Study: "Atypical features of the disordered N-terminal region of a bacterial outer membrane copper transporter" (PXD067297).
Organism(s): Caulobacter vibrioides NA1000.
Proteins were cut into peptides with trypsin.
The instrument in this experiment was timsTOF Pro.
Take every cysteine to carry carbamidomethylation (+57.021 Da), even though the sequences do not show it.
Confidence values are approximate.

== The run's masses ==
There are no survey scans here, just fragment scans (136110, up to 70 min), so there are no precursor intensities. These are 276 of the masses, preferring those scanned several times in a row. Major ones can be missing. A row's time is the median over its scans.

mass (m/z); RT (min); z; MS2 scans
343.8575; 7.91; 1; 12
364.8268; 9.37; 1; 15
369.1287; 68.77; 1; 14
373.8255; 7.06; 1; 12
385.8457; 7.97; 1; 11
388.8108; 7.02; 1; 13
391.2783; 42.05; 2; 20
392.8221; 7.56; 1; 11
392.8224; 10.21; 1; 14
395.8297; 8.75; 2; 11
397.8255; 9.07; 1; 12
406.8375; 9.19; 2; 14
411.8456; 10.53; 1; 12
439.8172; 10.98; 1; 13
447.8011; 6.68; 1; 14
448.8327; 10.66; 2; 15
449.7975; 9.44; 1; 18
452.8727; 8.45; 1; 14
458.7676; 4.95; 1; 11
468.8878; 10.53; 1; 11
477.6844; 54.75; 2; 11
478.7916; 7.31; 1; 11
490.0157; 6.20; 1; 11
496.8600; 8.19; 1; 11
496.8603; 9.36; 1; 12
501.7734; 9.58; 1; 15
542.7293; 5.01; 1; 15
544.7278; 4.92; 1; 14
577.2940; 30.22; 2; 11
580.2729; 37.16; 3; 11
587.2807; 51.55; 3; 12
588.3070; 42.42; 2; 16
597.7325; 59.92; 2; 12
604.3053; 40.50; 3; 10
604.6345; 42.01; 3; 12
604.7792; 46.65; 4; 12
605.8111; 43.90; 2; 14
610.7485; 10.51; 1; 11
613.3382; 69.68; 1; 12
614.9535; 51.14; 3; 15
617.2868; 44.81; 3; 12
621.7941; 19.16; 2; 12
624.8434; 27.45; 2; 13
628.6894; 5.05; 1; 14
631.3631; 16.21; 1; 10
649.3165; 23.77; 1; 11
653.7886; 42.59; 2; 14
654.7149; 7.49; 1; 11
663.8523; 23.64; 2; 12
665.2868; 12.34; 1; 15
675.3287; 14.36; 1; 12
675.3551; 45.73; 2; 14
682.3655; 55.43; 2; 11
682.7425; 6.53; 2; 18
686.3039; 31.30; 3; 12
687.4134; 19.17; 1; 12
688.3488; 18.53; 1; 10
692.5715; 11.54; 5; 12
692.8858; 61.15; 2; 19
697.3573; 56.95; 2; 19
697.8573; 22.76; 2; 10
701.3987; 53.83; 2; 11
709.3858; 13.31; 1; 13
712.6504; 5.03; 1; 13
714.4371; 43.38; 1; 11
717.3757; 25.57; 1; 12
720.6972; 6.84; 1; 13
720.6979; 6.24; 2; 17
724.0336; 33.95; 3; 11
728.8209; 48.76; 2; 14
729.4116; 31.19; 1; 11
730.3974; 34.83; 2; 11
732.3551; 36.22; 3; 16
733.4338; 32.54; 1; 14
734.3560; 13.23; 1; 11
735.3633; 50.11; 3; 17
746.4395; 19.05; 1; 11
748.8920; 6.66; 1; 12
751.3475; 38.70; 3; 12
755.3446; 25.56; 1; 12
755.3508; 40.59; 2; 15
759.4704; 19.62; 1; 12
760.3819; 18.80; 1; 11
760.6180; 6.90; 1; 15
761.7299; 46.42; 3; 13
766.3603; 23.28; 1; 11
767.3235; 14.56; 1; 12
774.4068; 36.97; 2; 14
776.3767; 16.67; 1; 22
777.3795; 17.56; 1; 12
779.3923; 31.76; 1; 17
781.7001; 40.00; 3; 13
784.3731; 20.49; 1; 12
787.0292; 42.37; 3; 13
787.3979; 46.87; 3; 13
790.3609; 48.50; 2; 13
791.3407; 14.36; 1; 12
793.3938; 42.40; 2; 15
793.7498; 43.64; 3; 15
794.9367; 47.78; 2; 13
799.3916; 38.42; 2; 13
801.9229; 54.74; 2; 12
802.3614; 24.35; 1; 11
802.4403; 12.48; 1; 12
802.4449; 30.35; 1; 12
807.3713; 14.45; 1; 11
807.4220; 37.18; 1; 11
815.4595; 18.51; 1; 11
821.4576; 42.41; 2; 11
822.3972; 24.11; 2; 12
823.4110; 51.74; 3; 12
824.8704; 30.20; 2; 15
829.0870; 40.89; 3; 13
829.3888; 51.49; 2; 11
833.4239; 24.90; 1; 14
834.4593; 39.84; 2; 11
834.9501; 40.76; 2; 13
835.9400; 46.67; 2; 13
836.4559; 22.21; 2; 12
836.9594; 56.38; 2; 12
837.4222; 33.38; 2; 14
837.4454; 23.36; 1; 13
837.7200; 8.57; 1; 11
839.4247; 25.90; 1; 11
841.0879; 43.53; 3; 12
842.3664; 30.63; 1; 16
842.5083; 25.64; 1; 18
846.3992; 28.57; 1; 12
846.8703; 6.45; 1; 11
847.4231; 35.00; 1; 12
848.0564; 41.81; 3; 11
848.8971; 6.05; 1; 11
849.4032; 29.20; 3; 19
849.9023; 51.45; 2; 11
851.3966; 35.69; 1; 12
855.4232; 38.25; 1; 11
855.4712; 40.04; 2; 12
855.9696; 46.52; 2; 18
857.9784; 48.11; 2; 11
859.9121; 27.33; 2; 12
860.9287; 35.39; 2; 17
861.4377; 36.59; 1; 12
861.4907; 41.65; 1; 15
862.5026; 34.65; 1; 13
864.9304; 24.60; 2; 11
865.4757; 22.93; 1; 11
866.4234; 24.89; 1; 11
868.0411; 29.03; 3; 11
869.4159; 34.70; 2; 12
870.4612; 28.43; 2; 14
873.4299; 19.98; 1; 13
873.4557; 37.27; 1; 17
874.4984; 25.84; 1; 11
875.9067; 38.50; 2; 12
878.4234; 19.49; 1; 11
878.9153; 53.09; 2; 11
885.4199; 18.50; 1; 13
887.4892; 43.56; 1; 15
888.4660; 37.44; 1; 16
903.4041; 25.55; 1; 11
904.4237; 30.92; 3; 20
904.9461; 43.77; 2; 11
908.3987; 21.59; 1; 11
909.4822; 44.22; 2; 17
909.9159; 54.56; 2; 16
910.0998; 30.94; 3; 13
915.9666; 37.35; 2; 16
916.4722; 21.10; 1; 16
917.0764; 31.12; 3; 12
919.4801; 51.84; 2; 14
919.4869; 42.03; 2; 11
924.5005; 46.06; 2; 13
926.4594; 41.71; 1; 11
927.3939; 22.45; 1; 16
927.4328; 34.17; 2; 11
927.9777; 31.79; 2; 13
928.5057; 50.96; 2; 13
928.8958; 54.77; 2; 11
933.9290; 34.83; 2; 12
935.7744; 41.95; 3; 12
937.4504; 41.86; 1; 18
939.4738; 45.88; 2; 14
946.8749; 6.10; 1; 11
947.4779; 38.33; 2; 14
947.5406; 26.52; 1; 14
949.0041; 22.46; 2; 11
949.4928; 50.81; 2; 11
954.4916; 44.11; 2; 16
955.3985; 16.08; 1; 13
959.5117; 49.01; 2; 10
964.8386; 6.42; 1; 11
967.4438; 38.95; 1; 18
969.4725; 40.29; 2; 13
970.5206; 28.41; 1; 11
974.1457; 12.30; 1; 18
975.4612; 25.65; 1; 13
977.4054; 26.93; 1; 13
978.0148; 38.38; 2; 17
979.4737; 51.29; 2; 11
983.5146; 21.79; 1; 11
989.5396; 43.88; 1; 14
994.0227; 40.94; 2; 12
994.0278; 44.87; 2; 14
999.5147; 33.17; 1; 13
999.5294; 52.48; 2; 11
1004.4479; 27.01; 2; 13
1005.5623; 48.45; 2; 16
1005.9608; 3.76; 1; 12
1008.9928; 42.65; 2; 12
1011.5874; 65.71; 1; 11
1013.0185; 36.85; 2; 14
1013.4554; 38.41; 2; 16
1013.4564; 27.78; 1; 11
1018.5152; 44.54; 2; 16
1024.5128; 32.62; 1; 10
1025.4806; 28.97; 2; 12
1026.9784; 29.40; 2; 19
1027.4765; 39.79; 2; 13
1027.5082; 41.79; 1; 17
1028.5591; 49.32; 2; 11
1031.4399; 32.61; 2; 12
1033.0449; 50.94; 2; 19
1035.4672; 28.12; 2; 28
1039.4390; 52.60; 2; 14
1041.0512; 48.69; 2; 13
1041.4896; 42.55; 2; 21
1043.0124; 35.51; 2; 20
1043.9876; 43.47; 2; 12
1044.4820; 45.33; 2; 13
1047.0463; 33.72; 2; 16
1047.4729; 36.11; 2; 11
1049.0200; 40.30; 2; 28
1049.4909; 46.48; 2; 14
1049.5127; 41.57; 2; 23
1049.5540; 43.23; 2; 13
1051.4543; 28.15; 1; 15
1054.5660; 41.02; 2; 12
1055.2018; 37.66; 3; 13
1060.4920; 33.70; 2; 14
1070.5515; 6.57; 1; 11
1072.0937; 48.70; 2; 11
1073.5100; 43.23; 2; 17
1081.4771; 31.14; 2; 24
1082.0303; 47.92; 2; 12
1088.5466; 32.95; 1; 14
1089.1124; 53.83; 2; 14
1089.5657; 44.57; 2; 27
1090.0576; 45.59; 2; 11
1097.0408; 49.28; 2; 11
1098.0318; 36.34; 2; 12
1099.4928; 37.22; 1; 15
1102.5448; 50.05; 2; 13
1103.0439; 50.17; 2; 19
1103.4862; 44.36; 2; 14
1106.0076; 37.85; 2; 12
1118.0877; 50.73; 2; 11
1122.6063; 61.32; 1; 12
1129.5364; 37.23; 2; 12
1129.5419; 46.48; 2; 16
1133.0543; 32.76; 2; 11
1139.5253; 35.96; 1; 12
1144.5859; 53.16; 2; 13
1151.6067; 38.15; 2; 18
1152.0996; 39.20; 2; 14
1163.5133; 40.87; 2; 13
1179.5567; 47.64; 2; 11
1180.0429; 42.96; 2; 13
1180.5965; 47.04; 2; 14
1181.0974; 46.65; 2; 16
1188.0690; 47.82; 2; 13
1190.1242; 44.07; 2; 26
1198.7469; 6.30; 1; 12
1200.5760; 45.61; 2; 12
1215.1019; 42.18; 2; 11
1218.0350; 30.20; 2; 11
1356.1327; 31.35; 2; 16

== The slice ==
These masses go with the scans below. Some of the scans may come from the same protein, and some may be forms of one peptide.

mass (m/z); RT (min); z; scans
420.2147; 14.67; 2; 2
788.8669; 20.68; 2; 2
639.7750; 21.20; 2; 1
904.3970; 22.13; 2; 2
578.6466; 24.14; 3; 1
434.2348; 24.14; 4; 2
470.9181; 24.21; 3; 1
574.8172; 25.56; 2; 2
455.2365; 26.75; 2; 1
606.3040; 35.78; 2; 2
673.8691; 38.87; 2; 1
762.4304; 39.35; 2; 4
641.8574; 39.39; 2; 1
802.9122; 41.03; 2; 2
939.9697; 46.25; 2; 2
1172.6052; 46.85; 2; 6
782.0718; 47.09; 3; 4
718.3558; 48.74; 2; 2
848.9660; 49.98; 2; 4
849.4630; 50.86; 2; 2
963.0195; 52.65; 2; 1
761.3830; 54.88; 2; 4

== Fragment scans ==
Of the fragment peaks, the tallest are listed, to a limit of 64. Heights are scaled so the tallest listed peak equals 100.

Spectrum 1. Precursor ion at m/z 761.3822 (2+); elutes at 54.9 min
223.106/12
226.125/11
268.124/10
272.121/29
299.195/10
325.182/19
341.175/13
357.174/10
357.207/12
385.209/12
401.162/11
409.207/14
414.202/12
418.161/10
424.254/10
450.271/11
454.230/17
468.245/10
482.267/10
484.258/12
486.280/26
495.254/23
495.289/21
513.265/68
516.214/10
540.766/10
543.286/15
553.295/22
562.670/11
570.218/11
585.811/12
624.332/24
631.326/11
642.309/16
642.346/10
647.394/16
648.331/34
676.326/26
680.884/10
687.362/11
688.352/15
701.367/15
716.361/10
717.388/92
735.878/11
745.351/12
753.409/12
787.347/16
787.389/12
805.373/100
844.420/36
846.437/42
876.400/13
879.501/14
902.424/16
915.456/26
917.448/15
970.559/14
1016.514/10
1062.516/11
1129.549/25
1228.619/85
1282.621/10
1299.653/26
Ions assigned: 223.106 y2 | 717.388 y7 | 846.437 y8 | 272.121 b3 | 385.209 b4 | 513.265 b6 | 676.326 b7 | 805.373 b8 | 902.424 b9 | 1129.549 b11 | 1228.619 b12 | 1299.653 b13 | 1062.516 y10-H2O | 495.254 b6-H2O | 787.347 b8-H2O | 1282.621 b13-NH3 | 648.331 a7 | 357.174 int. DIGA | 424.254 int. PLNV | 454.230 int. EPLN | 495.289 int. PLNVA
Putative IDs:
#1 GVDIGAYEPLNVAFG [near certain, 99%]

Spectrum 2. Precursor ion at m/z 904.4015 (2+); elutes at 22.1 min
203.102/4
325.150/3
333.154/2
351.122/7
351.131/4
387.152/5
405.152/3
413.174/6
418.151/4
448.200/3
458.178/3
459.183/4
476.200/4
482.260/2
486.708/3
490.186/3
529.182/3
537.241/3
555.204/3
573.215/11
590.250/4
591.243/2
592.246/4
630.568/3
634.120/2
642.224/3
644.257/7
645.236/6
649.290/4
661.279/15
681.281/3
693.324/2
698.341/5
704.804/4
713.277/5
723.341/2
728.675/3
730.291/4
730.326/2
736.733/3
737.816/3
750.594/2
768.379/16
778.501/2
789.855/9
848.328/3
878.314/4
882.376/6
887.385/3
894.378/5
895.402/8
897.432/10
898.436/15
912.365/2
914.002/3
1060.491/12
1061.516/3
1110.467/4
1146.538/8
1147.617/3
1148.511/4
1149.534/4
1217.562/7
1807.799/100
Ions assigned: none made
Putative IDs: unassigned

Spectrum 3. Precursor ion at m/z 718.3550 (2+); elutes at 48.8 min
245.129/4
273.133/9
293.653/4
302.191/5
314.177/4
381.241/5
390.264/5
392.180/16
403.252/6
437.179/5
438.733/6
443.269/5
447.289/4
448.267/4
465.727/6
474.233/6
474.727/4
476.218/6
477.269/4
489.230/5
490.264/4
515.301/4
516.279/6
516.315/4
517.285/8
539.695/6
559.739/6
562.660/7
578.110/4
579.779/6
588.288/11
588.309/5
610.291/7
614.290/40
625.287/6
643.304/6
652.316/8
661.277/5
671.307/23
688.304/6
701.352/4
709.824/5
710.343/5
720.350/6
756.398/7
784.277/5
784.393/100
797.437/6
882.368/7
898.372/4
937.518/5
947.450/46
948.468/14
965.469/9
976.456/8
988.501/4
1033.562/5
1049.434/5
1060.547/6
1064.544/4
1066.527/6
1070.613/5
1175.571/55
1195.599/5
Ions assigned: 652.316 y5 | 614.290 b5 | 671.307 b6 | 784.393 b7 | 947.450 b8 | 474.233 b8(2+) | 1060.547 b9 | 1175.571 b10 | 588.288 b10(2+) | 465.727 b8-NH3(2+) | 579.779 b10-NH3(2+) | 756.398 a7 | 392.180 int. YLD
Putative IDs:
#1 DRDNIGLYLDLE [near certain, 99%]

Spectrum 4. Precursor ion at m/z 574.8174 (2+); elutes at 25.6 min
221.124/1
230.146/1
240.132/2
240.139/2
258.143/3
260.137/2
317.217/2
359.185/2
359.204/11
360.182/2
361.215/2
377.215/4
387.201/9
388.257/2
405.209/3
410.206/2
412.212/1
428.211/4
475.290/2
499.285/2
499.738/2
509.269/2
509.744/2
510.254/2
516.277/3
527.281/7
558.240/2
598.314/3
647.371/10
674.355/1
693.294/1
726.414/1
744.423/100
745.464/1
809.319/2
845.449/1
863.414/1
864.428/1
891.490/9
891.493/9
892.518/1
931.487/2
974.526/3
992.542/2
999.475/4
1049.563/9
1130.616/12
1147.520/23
Ions assigned: 317.217 y3 | 388.257 y4 | 475.290 y5 | 647.371 y7 | 744.423 y8 | 891.493 y9 | 992.542 y10 | 1049.563 y11 | 258.143 b3 | 405.209 b4 | 674.355 b7 | 931.487 b10 | 726.414 y8-H2O | 974.526 y10-H2O | 516.277 y11-H2O(2+) | 240.132 b3-H2O | 387.201 b4-H2O | 230.146 a3 | 377.215 a4 | 428.211 int. PATSA | 527.281 int. PATSAV
Putative IDs:
#1 VGTFPATSAVAK [near certain, 99%]

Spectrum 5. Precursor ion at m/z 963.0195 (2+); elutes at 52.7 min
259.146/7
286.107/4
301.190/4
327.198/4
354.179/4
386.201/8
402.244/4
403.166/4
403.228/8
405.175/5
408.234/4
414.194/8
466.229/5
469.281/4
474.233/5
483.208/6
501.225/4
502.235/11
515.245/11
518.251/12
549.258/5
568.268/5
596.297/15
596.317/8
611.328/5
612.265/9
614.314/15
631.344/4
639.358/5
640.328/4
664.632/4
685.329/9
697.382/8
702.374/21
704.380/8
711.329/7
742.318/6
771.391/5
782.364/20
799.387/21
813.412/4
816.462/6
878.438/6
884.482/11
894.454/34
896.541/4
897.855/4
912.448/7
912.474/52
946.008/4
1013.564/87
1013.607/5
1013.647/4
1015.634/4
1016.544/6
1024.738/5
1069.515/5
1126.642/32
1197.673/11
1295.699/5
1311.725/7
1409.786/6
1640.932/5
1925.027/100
Ions assigned: 403.228 y3 | 518.251 y4 | 631.344 y5 | 702.374 y6 | 1013.564 y9 | 1126.642 y10 | 1197.673 y11 | 1311.725 y12 | 386.201 b5 | 501.225 b6 | 614.314 b7 | 799.387 b9 | 912.474 b10 | 704.380 y13-NH3(2+) | 483.208 b6-H2O | 596.297 b7-H2O | 711.329 b8-NH3 | 782.364 b9-NH3 | 894.454 b10-H2O | 771.391 a9 | 884.482 a10 | 1925.027 precursor | 414.194 int. DLNA
Putative IDs:
#1 GSAAVDLNAIPTIALDRVE [near certain, 99%]

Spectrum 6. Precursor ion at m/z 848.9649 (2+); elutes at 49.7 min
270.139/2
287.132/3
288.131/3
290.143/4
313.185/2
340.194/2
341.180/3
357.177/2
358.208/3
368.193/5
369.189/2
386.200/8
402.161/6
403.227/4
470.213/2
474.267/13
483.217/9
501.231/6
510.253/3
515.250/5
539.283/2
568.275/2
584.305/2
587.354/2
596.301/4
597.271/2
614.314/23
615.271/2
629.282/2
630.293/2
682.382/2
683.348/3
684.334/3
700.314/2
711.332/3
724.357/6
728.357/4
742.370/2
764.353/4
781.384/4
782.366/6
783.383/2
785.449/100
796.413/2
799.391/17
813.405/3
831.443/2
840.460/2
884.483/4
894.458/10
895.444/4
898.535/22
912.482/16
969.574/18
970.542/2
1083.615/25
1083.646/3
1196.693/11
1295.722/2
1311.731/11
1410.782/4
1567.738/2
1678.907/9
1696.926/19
Compared with scan 5, this peptide measures about 228.11 Da lighter. The peaks in common include that scan's b5, b6, b7, b9 and b10. Moved by the same mass: scan 5's y4 to 290.143 (y2 here), y5 to 403.227 (y3 here), y6 to 474.267 (y4 here), y9 to 785.449 (y7 here), y10 to 898.535 (y8 here).
Ions assigned: 290.143 y2 | 403.227 y3 | 474.267 y4 | 587.354 y5 | 785.449 y7 | 898.535 y8 | 969.574 y9 | 1083.615 y10 | 1196.693 y11 | 1311.731 y12 | 1410.782 y13 | 287.132 b4 | 386.200 b5 | 501.231 b6 | 614.314 b7 | 728.357 b8 | 799.391 b9 | 912.482 b10 | 368.193 b5-H2O | 483.217 b6-H2O | 596.301 b7-H2O | 711.332 b8-NH3 | 781.384 b9-H2O | 782.366 b9-NH3 | 894.458 b10-H2O | 895.444 b10-NH3 | 358.208 a5 | 884.483 a10 | 840.460 precursor-NH3(2+) | 1696.926 precursor | 357.177 int. AAVD
Putative IDs:
#1 GSAAVDLNAIPTIALDR [near certain, 99%]

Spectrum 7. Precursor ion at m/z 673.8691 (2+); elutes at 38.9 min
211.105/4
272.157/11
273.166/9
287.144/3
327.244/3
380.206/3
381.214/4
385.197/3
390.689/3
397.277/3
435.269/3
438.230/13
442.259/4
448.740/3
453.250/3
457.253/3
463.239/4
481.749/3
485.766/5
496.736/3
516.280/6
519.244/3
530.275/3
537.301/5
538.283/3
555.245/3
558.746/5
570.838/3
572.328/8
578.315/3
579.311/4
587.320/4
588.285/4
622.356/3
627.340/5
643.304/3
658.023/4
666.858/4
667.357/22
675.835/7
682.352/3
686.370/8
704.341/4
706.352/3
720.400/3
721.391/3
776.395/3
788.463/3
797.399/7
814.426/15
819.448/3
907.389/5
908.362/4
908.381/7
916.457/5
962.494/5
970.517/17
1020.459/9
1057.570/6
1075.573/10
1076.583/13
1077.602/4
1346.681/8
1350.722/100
Ions assigned: 272.157 y3 | 442.259 y5 | 627.340 y7 | 720.400 b6 | 962.494 b9 | 481.749 b9(2+) | 1075.573 b10 | 538.283 b10(2+) | 1057.570 b10-H2O | 578.315 b11-NH3(2+) | 1076.583 b10 M+1
Putative IDs:
#1 DKTVYLNAGLPVG [toss-up, 40%]
#2 something else [toss-up, 60%]

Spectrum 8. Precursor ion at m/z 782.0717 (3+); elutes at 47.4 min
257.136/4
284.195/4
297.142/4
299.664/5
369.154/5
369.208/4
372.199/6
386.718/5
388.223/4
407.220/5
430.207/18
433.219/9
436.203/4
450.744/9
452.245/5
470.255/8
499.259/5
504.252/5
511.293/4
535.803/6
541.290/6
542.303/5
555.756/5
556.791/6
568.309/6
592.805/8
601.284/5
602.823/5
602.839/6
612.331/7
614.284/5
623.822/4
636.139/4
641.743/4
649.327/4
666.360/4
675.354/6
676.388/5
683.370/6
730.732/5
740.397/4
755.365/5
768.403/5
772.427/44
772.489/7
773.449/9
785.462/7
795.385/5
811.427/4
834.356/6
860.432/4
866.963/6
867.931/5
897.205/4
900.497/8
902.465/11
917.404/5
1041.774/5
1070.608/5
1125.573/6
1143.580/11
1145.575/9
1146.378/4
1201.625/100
Ions assigned: 772.427 y7 | 386.718 y7(2+) | 900.497 y8 | 450.744 y8(2+) | 1201.625 y11 | 902.465 y18(2+) | 369.208 b4 | 470.255 b5 | 541.290 b6 | 612.331 b7 | 683.370 b8 | 740.397 b9 | 811.427 b10 | 1143.580 b13 | 592.805 y11-NH3(2+) | 452.245 b5-H2O | 1125.573 b13-H2O | 430.207 int. QGFP
Putative IDs:
#1 GPITTAAAGAQGFPGFQPSNVLSR [very likely, 90%]

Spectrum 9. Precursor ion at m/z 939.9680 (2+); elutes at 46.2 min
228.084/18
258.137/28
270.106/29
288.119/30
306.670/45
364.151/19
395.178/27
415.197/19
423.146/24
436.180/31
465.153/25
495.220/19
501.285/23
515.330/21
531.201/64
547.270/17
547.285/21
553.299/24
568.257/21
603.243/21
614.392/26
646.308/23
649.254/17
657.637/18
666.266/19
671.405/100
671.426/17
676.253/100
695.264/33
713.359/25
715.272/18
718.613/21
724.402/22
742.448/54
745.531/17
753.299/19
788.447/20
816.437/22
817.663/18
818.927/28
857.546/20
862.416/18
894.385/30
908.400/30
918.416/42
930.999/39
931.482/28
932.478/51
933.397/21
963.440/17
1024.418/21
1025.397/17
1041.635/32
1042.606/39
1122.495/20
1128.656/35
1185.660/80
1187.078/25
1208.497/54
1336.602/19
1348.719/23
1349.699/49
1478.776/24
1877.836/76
Ions assigned: 515.330 y4 | 614.392 y5 | 671.426 y6 | 742.448 y7 | 1128.656 y11 | 1185.660 y12 | 1348.719 y13 | 676.253 b7-NH3
Putative IDs:
#1 DGASAQYGSDAIAGVINLR with an M+1 precursor [long shot, 30%]
#2 DGASAQ(deam)YGSDAIAGVINLR [long shot, 20%]
#3 something else [toss-up, 50%]
Deamidation and a 13C precursor both add about 1 Da.

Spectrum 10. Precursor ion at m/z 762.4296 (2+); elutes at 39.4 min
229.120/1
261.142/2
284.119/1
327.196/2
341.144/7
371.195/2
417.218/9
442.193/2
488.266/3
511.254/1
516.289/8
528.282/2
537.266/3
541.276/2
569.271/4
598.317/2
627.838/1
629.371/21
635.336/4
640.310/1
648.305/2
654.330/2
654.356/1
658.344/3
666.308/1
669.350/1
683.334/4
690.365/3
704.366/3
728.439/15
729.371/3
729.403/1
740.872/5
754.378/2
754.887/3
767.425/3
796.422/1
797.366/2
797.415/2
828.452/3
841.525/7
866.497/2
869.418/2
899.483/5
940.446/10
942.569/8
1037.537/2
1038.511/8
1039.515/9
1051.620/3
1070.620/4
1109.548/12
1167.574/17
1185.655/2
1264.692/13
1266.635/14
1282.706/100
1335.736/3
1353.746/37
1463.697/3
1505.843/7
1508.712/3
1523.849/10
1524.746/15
Ions assigned: 417.218 y4 | 516.289 y5 | 629.371 y6 | 728.439 y7 | 841.525 y8 | 942.569 y9 | 1070.620 y10 | 1185.655 y11 | 1282.706 y12 | 1353.746 y13 | 683.334 b7 | 796.422 b8 | 1264.692 y12-H2O | 1335.736 y13-H2O | 666.308 b7-NH3 | 1523.849 precursor | 341.144 int. PDQ | 442.193 int. PDQT
Putative IDs:
#1 GLAPDQTLVLVNGAR [near certain, 99%]

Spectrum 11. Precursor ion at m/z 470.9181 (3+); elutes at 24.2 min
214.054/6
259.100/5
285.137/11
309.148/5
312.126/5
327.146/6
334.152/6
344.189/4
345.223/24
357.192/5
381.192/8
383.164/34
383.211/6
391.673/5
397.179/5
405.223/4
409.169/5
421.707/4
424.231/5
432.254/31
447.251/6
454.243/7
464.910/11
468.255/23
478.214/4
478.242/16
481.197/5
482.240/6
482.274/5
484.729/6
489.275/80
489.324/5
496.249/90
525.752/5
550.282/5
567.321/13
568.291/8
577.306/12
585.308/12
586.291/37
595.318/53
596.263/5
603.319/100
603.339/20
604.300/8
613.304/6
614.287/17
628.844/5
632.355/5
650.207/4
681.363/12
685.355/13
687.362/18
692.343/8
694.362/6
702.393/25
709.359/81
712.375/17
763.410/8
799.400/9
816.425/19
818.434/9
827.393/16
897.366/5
Ions assigned: 345.223 y3 | 432.254 y4 | 489.275 y5 | 603.319 y6 | 816.425 y8 | 312.126 b3 | 383.164 b4 | 496.249 b5 | 595.318 b6 | 709.359 b7 | 585.308 y6-H2O | 586.291 y6-NH3 | 685.355 y7-NH3 | 799.400 y8-NH3 | 478.242 b5-H2O | 577.306 b6-H2O | 468.255 a5 | 567.321 a6 | 681.363 a7 | 464.910 precursor-H2O(3+)
Putative IDs:
#1 HSSALVNVNGSIGR [near certain, 99%]

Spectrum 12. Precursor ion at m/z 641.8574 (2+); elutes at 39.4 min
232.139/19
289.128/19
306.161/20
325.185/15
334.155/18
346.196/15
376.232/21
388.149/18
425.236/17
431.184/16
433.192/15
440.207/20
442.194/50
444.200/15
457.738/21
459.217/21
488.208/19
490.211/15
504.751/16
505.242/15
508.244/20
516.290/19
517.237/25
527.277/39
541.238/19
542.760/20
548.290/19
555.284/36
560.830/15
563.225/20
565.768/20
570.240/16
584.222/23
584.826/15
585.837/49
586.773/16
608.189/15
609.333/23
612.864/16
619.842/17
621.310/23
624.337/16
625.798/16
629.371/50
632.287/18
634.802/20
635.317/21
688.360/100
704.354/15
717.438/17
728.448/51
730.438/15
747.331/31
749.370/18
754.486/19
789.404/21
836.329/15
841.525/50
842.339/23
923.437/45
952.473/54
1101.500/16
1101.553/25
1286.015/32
Relative to scan 10, this peptide measures about 241.14 Da lighter. Shared peaks include scan 10's y5, y6, y7 and y8. Moved by the same mass: that scan's b7 to 442.194 (b4 here), b8 to 555.284 (b5 here).
Ions assigned: 516.290 y5 | 629.371 y6 | 728.448 y7 | 841.525 y8 | 442.194 b4 | 555.284 b5 | 584.826 y11-NH3(2+)
Putative IDs:
#1 PDQTLVLVNGAR [likely, 65%]
#2 something else [long shot, 35%]

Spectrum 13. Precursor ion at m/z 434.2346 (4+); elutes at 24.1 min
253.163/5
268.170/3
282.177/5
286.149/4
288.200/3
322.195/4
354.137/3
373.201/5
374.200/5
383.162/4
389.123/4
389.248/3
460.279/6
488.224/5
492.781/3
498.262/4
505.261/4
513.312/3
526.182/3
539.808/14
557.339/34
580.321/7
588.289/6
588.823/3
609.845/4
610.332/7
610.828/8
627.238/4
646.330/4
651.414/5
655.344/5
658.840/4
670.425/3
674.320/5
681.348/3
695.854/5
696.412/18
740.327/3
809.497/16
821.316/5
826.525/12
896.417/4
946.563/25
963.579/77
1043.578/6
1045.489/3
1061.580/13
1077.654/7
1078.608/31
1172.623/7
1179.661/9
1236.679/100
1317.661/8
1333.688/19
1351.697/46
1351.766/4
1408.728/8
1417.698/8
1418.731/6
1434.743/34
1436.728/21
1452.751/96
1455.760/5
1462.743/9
Ions assigned: 288.200 y2 | 389.248 y3 | 460.279 y4 | 557.339 y5 | 826.525 y7 | 963.579 y8 | 1078.608 y9 | 539.808 y9(2+) | 1179.661 y10 | 1236.679 y11 | 1351.697 y12 | 1452.751 y13 | 282.177 b3 | 498.262 b5 | 696.412 y6-NH3 | 809.497 y7-NH3 | 946.563 y8-NH3 | 1061.580 y9-NH3 | 609.845 y11-H2O(2+) | 610.332 y11-NH3(2+) | 1333.688 y12-H2O | 1434.743 y13-H2O | 354.137 int. TDH | 610.828 y11-NH3(2+) M+1
Putative IDs:
#1 PAITDGTDHIRPATLR [near certain, 99%]

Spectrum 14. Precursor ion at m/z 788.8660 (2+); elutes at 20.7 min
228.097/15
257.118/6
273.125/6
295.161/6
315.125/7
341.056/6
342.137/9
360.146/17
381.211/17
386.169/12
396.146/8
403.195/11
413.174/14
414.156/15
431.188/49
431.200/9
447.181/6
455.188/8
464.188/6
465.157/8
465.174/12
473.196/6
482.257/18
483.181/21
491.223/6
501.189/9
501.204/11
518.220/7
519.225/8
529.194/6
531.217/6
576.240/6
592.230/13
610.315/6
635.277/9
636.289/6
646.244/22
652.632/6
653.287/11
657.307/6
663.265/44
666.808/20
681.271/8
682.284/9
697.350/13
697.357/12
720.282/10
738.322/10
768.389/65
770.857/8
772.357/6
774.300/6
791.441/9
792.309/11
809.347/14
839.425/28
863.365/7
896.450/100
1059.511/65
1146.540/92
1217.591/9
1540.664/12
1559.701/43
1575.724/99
Ions assigned: 381.211 y3 | 482.257 y4 | 610.315 y5 | 697.350 y6 | 768.389 y7 | 839.425 y8 | 896.450 y9 | 1059.511 y10 | 1146.540 y11 | 1217.591 y12 | 360.146 b4 | 431.188 b5 | 518.220 b6 | 681.271 b7 | 809.347 b9 | 657.307 y13-H2O(2+) | 228.097 b3-H2O | 342.137 b4-H2O | 413.174 b5-H2O | 414.156 b5-NH3 | 501.189 b6-NH3 | 663.265 b7-H2O | 720.282 b8-H2O | 792.309 b9-NH3 | 863.365 b10-NH3 | 403.195 a5 | 653.287 a7
Putative IDs:
#1 SSANASYGAASQTSFK [near certain, 99%]

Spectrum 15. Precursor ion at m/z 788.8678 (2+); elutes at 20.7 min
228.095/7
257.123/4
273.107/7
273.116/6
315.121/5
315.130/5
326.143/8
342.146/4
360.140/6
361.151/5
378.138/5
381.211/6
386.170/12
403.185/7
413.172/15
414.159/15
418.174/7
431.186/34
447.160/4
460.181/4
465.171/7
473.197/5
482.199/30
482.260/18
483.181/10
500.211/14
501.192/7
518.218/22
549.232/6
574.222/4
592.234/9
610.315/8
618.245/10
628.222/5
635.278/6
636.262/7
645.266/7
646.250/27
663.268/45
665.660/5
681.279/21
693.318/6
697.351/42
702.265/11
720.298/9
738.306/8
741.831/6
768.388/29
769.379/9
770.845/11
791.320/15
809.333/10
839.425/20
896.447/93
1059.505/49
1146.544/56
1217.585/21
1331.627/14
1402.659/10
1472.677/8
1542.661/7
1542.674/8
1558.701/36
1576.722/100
The same precursor as scan 14 and at about the same time. Shared peaks include scan 14's y5, y6, y7, y8, y9, y10, y11 and y12.
Ions assigned: 381.211 y3 | 482.260 y4 | 610.315 y5 | 697.351 y6 | 768.388 y7 | 839.425 y8 | 896.447 y9 | 1059.505 y10 | 1146.544 y11 | 1217.585 y12 | 1331.627 y13 | 1402.659 y14 | 431.186 b5 | 518.218 b6 | 681.279 b7 | 738.306 b8 | 809.333 b9 | 693.318 y14-NH3(2+) | 1472.677 y15-NH3 | 228.095 b3-H2O | 342.146 b4-H2O | 413.172 b5-H2O | 414.159 b5-NH3 | 500.211 b6-H2O | 501.192 b6-NH3 | 663.268 b7-H2O | 720.298 b8-H2O | 791.320 b9-H2O | 1576.722 precursor | 257.123 int. ANA
Putative IDs:
#1 SSANASYGAASQTSFK [near certain, 99%]

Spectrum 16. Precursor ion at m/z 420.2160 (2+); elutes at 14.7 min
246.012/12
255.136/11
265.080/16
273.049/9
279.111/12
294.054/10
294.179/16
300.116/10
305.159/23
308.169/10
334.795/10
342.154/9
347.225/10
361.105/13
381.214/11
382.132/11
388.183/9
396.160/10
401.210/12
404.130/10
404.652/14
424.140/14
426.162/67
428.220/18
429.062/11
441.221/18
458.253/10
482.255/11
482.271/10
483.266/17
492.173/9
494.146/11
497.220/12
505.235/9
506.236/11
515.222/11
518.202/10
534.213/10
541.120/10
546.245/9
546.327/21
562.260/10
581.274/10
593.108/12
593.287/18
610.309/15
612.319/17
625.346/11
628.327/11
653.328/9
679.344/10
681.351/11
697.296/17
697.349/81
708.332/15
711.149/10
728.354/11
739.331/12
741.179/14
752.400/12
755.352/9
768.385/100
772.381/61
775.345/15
Relative to scan 14, this peptide measures about 737.30 Da lighter. Shared peaks include scan 14's y3, y4, y5, y6 and y7.
Ions assigned: 294.179 y2 | 381.214 y3 | 482.255 y4 | 610.309 y5 | 697.349 y6 | 768.385 y7 | 546.245 b6 | 593.287 y5-NH3 | 679.344 y6-H2O | 388.183 int. ASQT
Putative IDs:
#1 AASQTSFK [near certain, 99%]

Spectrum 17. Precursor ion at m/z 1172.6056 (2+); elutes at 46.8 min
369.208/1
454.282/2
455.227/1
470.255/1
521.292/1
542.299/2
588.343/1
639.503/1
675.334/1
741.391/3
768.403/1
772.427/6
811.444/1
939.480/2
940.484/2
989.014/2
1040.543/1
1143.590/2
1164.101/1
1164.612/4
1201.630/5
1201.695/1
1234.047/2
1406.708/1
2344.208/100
Same neutral mass as scan 8, at another charge. Shared peaks include that scan's b4, b5, b10, b13, y7 and y11.
Ions assigned: 588.343 y5 | 772.427 y7 | 1201.630 y11 | 369.208 b4 | 470.255 b5 | 811.444 b10 | 939.480 b11 | 1143.590 b13 | 1164.101 precursor-NH3(2+)
Putative IDs:
#1 GPITTAAAGAQGFPGFQPSNVLSR [very likely, 90%]

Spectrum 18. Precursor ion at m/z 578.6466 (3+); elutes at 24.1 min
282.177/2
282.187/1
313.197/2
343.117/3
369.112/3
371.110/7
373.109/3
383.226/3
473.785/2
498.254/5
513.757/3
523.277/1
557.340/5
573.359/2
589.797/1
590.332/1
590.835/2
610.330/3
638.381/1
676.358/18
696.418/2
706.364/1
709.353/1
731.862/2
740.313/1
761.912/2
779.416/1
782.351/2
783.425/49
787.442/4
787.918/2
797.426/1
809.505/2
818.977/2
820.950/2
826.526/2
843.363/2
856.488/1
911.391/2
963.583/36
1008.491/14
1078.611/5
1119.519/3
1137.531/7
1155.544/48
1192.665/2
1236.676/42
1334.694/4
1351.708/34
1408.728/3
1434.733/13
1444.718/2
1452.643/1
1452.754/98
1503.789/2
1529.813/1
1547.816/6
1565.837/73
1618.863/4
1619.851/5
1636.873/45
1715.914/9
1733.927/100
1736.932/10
The same neutral mass as scan 13, in a different charge state and at about the same time. The peaks in common include scan 13's b5, y5, y7, y8, y9, y11, y12 and y13.
Ions assigned: 557.340 y5 | 826.526 y7 | 963.583 y8 | 1078.611 y9 | 590.332 y10(2+) | 1236.676 y11 | 1351.708 y12 | 676.358 y12(2+) | 1452.754 y13 | 1565.837 y14 | 783.425 y14(2+) | 1636.873 y15 | 282.177 b3 | 383.226 b4 | 498.254 b5 | 696.418 y6-NH3 | 809.505 y7-NH3 | 473.785 y8-NH3(2+) | 610.330 y11-NH3(2+) | 1434.733 y13-H2O | 1547.816 y14-H2O | 1618.863 y15-H2O | 1619.851 y15-NH3 | 1733.927 precursor
Putative IDs:
#1 PAITDGTDHIRPATLR [near certain, 99%]

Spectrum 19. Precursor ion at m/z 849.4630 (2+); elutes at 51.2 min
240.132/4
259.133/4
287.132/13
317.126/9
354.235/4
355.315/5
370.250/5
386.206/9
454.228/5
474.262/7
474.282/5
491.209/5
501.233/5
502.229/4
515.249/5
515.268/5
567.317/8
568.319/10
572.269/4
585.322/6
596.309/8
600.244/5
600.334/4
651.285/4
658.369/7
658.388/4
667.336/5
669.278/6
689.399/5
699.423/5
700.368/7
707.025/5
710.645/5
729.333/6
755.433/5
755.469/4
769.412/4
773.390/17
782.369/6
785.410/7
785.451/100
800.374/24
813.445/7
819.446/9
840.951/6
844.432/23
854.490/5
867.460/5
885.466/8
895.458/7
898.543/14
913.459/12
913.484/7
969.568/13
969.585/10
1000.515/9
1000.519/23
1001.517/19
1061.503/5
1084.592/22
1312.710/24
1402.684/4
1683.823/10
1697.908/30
Compared with scan 6, this peptide measures about 1.00 Da heavier. Shared peaks include scan 6's b4, b5, b6, y4, y7, y8 and y9. Moved by the same mass: scan 6's b9 to 800.374, b10 to 913.459, y10 to 1084.592, y12 to 1312.710.
Ions assigned: 474.262 y4 | 785.451 y7 | 898.543 y8 | 969.568 y9 | 1084.592 y10 | 1312.710 y12 | 287.132 b4 | 386.206 b5 | 501.233 b6 | 729.333 b8 | 800.374 b9 | 913.459 b10 | 596.309 b7-H2O | 782.369 b9-H2O | 895.458 b10-H2O | 885.466 a10 | 840.951 precursor-NH3(2+) | 1697.908 precursor
Putative IDs:
#1 GSAAVDLN(deam)AIPTIALDR [very likely, 90%]

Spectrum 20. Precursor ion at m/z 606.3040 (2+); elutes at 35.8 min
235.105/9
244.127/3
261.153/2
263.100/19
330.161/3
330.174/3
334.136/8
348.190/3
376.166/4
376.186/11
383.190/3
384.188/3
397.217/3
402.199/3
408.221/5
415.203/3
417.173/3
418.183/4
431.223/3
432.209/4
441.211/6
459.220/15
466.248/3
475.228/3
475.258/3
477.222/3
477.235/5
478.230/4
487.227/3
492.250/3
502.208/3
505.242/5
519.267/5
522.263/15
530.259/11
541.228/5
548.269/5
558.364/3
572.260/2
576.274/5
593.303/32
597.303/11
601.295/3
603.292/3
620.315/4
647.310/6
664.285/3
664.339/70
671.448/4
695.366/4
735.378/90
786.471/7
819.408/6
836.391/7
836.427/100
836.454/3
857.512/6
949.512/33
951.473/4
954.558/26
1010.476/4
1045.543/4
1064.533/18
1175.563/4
Ions assigned: 261.153 y2 | 408.221 y3 | 522.263 y4 | 593.303 y5 | 664.339 y6 | 735.378 y7 | 836.427 y8 | 949.512 y9 | 475.258 y9(2+) | 1064.533 y10 | 263.100 b2 | 376.186 b3 | 477.235 b4 | 548.269 b5 | 951.473 b9 | 244.127 y2-NH3 | 505.242 y4-NH3 | 576.274 y5-NH3 | 647.310 y6-NH3 | 819.408 y8-NH3 | 466.248 y9-H2O(2+) | 459.220 b4-H2O | 530.259 b5-H2O | 601.295 b6-H2O | 235.105 a2 | 348.190 a3 | 597.303 precursor-H2O(2+)
Putative IDs:
#1 FDLTAAANFNK [near certain, 99%]
Looks chimeric with: EGAPADLVAQLK (2+), giving 541.228 b6 | 671.448 y6 | 786.471 y7 | 857.512 y8 | 954.558 y9

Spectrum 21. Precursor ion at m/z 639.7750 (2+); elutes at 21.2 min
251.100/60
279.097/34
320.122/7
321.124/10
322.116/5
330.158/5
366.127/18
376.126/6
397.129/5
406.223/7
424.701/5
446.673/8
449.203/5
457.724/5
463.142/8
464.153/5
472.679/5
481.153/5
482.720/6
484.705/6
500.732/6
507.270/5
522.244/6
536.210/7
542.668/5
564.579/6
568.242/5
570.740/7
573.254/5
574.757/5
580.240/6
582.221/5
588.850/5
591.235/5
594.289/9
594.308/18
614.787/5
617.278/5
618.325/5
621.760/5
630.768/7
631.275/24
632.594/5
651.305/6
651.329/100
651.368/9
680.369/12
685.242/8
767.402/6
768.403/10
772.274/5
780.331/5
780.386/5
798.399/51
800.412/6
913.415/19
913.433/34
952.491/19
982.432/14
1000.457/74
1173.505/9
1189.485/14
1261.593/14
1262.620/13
Ions assigned: 406.223 y4 | 507.270 y5 | 594.308 y6 | 651.329 y7 | 798.399 y8 | 913.433 y9 | 1000.457 y10 | 500.732 y10(2+) | 279.097 b2 | 366.127 b3 | 481.153 b4 | 685.242 b6 | 772.274 b7 | 780.386 y8-H2O | 982.432 y10-H2O | 573.254 y11-H2O(2+) | 463.142 b4-H2O | 251.100 a2 | 630.768 precursor-H2O(2+) | 320.122 int. DFG
Putative IDs:
#1 DYSDFGSTTTGK [near certain, 99%]

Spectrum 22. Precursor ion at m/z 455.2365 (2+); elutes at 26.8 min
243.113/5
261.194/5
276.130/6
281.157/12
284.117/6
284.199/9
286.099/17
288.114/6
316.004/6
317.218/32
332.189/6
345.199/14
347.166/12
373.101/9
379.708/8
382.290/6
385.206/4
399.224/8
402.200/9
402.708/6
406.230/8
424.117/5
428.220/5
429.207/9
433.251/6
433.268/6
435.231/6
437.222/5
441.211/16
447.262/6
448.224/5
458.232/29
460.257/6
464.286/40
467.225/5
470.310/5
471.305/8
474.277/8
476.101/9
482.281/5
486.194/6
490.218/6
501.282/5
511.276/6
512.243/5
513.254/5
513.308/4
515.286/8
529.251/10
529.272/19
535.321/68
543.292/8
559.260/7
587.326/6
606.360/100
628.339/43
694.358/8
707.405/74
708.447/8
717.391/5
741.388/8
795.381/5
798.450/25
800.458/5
Ions assigned: 317.218 y3 | 464.286 y4 | 535.321 y5 | 606.360 y6 | 707.405 y7 | 447.262 y4-NH3 | 345.199 y7-H2O(2+) | 286.099 b3-H2O
Putative IDs:
#1 DSTAAFGLK [near certain, 99%]

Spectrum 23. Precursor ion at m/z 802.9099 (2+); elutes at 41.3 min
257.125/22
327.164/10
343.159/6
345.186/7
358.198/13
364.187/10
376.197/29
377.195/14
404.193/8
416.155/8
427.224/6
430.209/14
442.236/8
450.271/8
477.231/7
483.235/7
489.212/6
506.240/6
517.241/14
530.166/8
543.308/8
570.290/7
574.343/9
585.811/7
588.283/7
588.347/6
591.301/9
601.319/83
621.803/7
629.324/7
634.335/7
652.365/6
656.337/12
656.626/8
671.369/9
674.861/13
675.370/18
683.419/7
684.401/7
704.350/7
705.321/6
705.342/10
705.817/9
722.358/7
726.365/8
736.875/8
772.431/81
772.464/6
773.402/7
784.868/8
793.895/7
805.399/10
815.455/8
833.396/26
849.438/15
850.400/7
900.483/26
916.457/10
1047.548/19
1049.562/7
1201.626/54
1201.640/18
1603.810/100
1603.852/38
Compared with scan 8, the neutral mass is about 739.39 Da lighter. Shared peaks include scan 8's y7, y8 and y11. Moved by the same mass: scan 8's b13 to 404.193 (b4 here).
Ions assigned: 588.347 y5 | 675.370 y6 | 772.431 y7 | 900.483 y8 | 1047.548 y9 | 1201.626 y11 | 601.319 y11(2+) | 674.861 y12(2+) | 257.125 b3 | 404.193 b4 | 705.342 b7 | 833.396 b8 | 442.236 y8-NH3(2+) | 483.235 b5-H2O | 376.197 a4 | 805.399 a8 | 793.895 precursor-H2O(2+) | 430.209 int. QGFP
Putative IDs:
#1 AQGFPGFQPSNVLSR [near certain, 99%]

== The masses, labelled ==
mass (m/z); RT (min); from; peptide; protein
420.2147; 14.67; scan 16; AASQTSFK; TonB-dependent outer membrane receptor (A0A0H3C848)
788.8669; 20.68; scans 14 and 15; SSANASYGAASQTSFK; TonB-dependent outer membrane receptor (A0A0H3C848)
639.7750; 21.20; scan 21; DYSDFGSTTTGK; TonB-dependent outer membrane receptor (A0A0H3C848)
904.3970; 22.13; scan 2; unassigned; -
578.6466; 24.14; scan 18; PAITDGTDHIRPATLR; TonB-dependent outer membrane receptor (A0A0H3C848)
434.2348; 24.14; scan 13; PAITDGTDHIRPATLR; TonB-dependent outer membrane receptor (A0A0H3C848)
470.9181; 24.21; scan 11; HSSALVNVNGSIGR; TonB-dependent outer membrane receptor (A0A0H3C848)
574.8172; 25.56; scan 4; VGTFPATSAVAK; TonB-dependent outer membrane receptor (A0A0H3C848)
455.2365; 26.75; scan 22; DSTAAFGLK; TonB-dependent outer membrane receptor (A0A0H3C848)
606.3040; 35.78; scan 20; FDLTAAANFNK; TonB-dependent outer membrane receptor (A0A0H3C848)
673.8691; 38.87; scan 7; DKTVYLNAGLPVG (only a guess); TonB-dependent outer membrane receptor (A0A0H3C848), if the peptide is right
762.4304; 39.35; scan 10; GLAPDQTLVLVNGAR; TonB-dependent outer membrane receptor (A0A0H3C848)
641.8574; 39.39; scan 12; PDQTLVLVNGAR (uncertain); TonB-dependent outer membrane receptor (A0A0H3C848), if the peptide is right
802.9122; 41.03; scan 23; AQGFPGFQPSNVLSR; TonB-dependent outer membrane receptor (A0A0H3C848)
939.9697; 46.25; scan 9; DGASAQYGSDAIAGVINLR with an M+1 precursor (only a guess); TonB-dependent outer membrane receptor (A0A0H3C848), if the peptide is right
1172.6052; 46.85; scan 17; GPITTAAAGAQGFPGFQPSNVLSR; TonB-dependent outer membrane receptor (A0A0H3C848)
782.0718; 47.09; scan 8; GPITTAAAGAQGFPGFQPSNVLSR; TonB-dependent outer membrane receptor (A0A0H3C848)
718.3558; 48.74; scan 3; DRDNIGLYLDLE; TonB-dependent outer membrane receptor (A0A0H3C848)
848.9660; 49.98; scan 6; GSAAVDLNAIPTIALDR; TonB-dependent outer membrane receptor (A0A0H3C848)
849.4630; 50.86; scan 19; GSAAVDLN(deam)AIPTIALDR; TonB-dependent outer membrane receptor (A0A0H3C848)
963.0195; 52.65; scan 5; GSAAVDLNAIPTIALDRVE; TonB-dependent outer membrane receptor (A0A0H3C848)
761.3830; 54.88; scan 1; GVDIGAYEPLNVAFG; TonB-dependent outer membrane receptor (A0A0H3C848)

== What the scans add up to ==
- Scans 1, 3, 4, 5, 6, 8, 10, 11, 13, 14, 15, 16, 17, 18, 19, 20, 21, 22 and 23: 15 peptides of TonB-dependent outer membrane receptor (CCNA_01738, A0A0H3C848). These scans cover residues 87-117, 119-151, 327-335, 360-375, 393-407, 428-463, 480-491, 541-552 and 654-664 of its 809 residues. Scans 7, 9 and 12 may belong here too.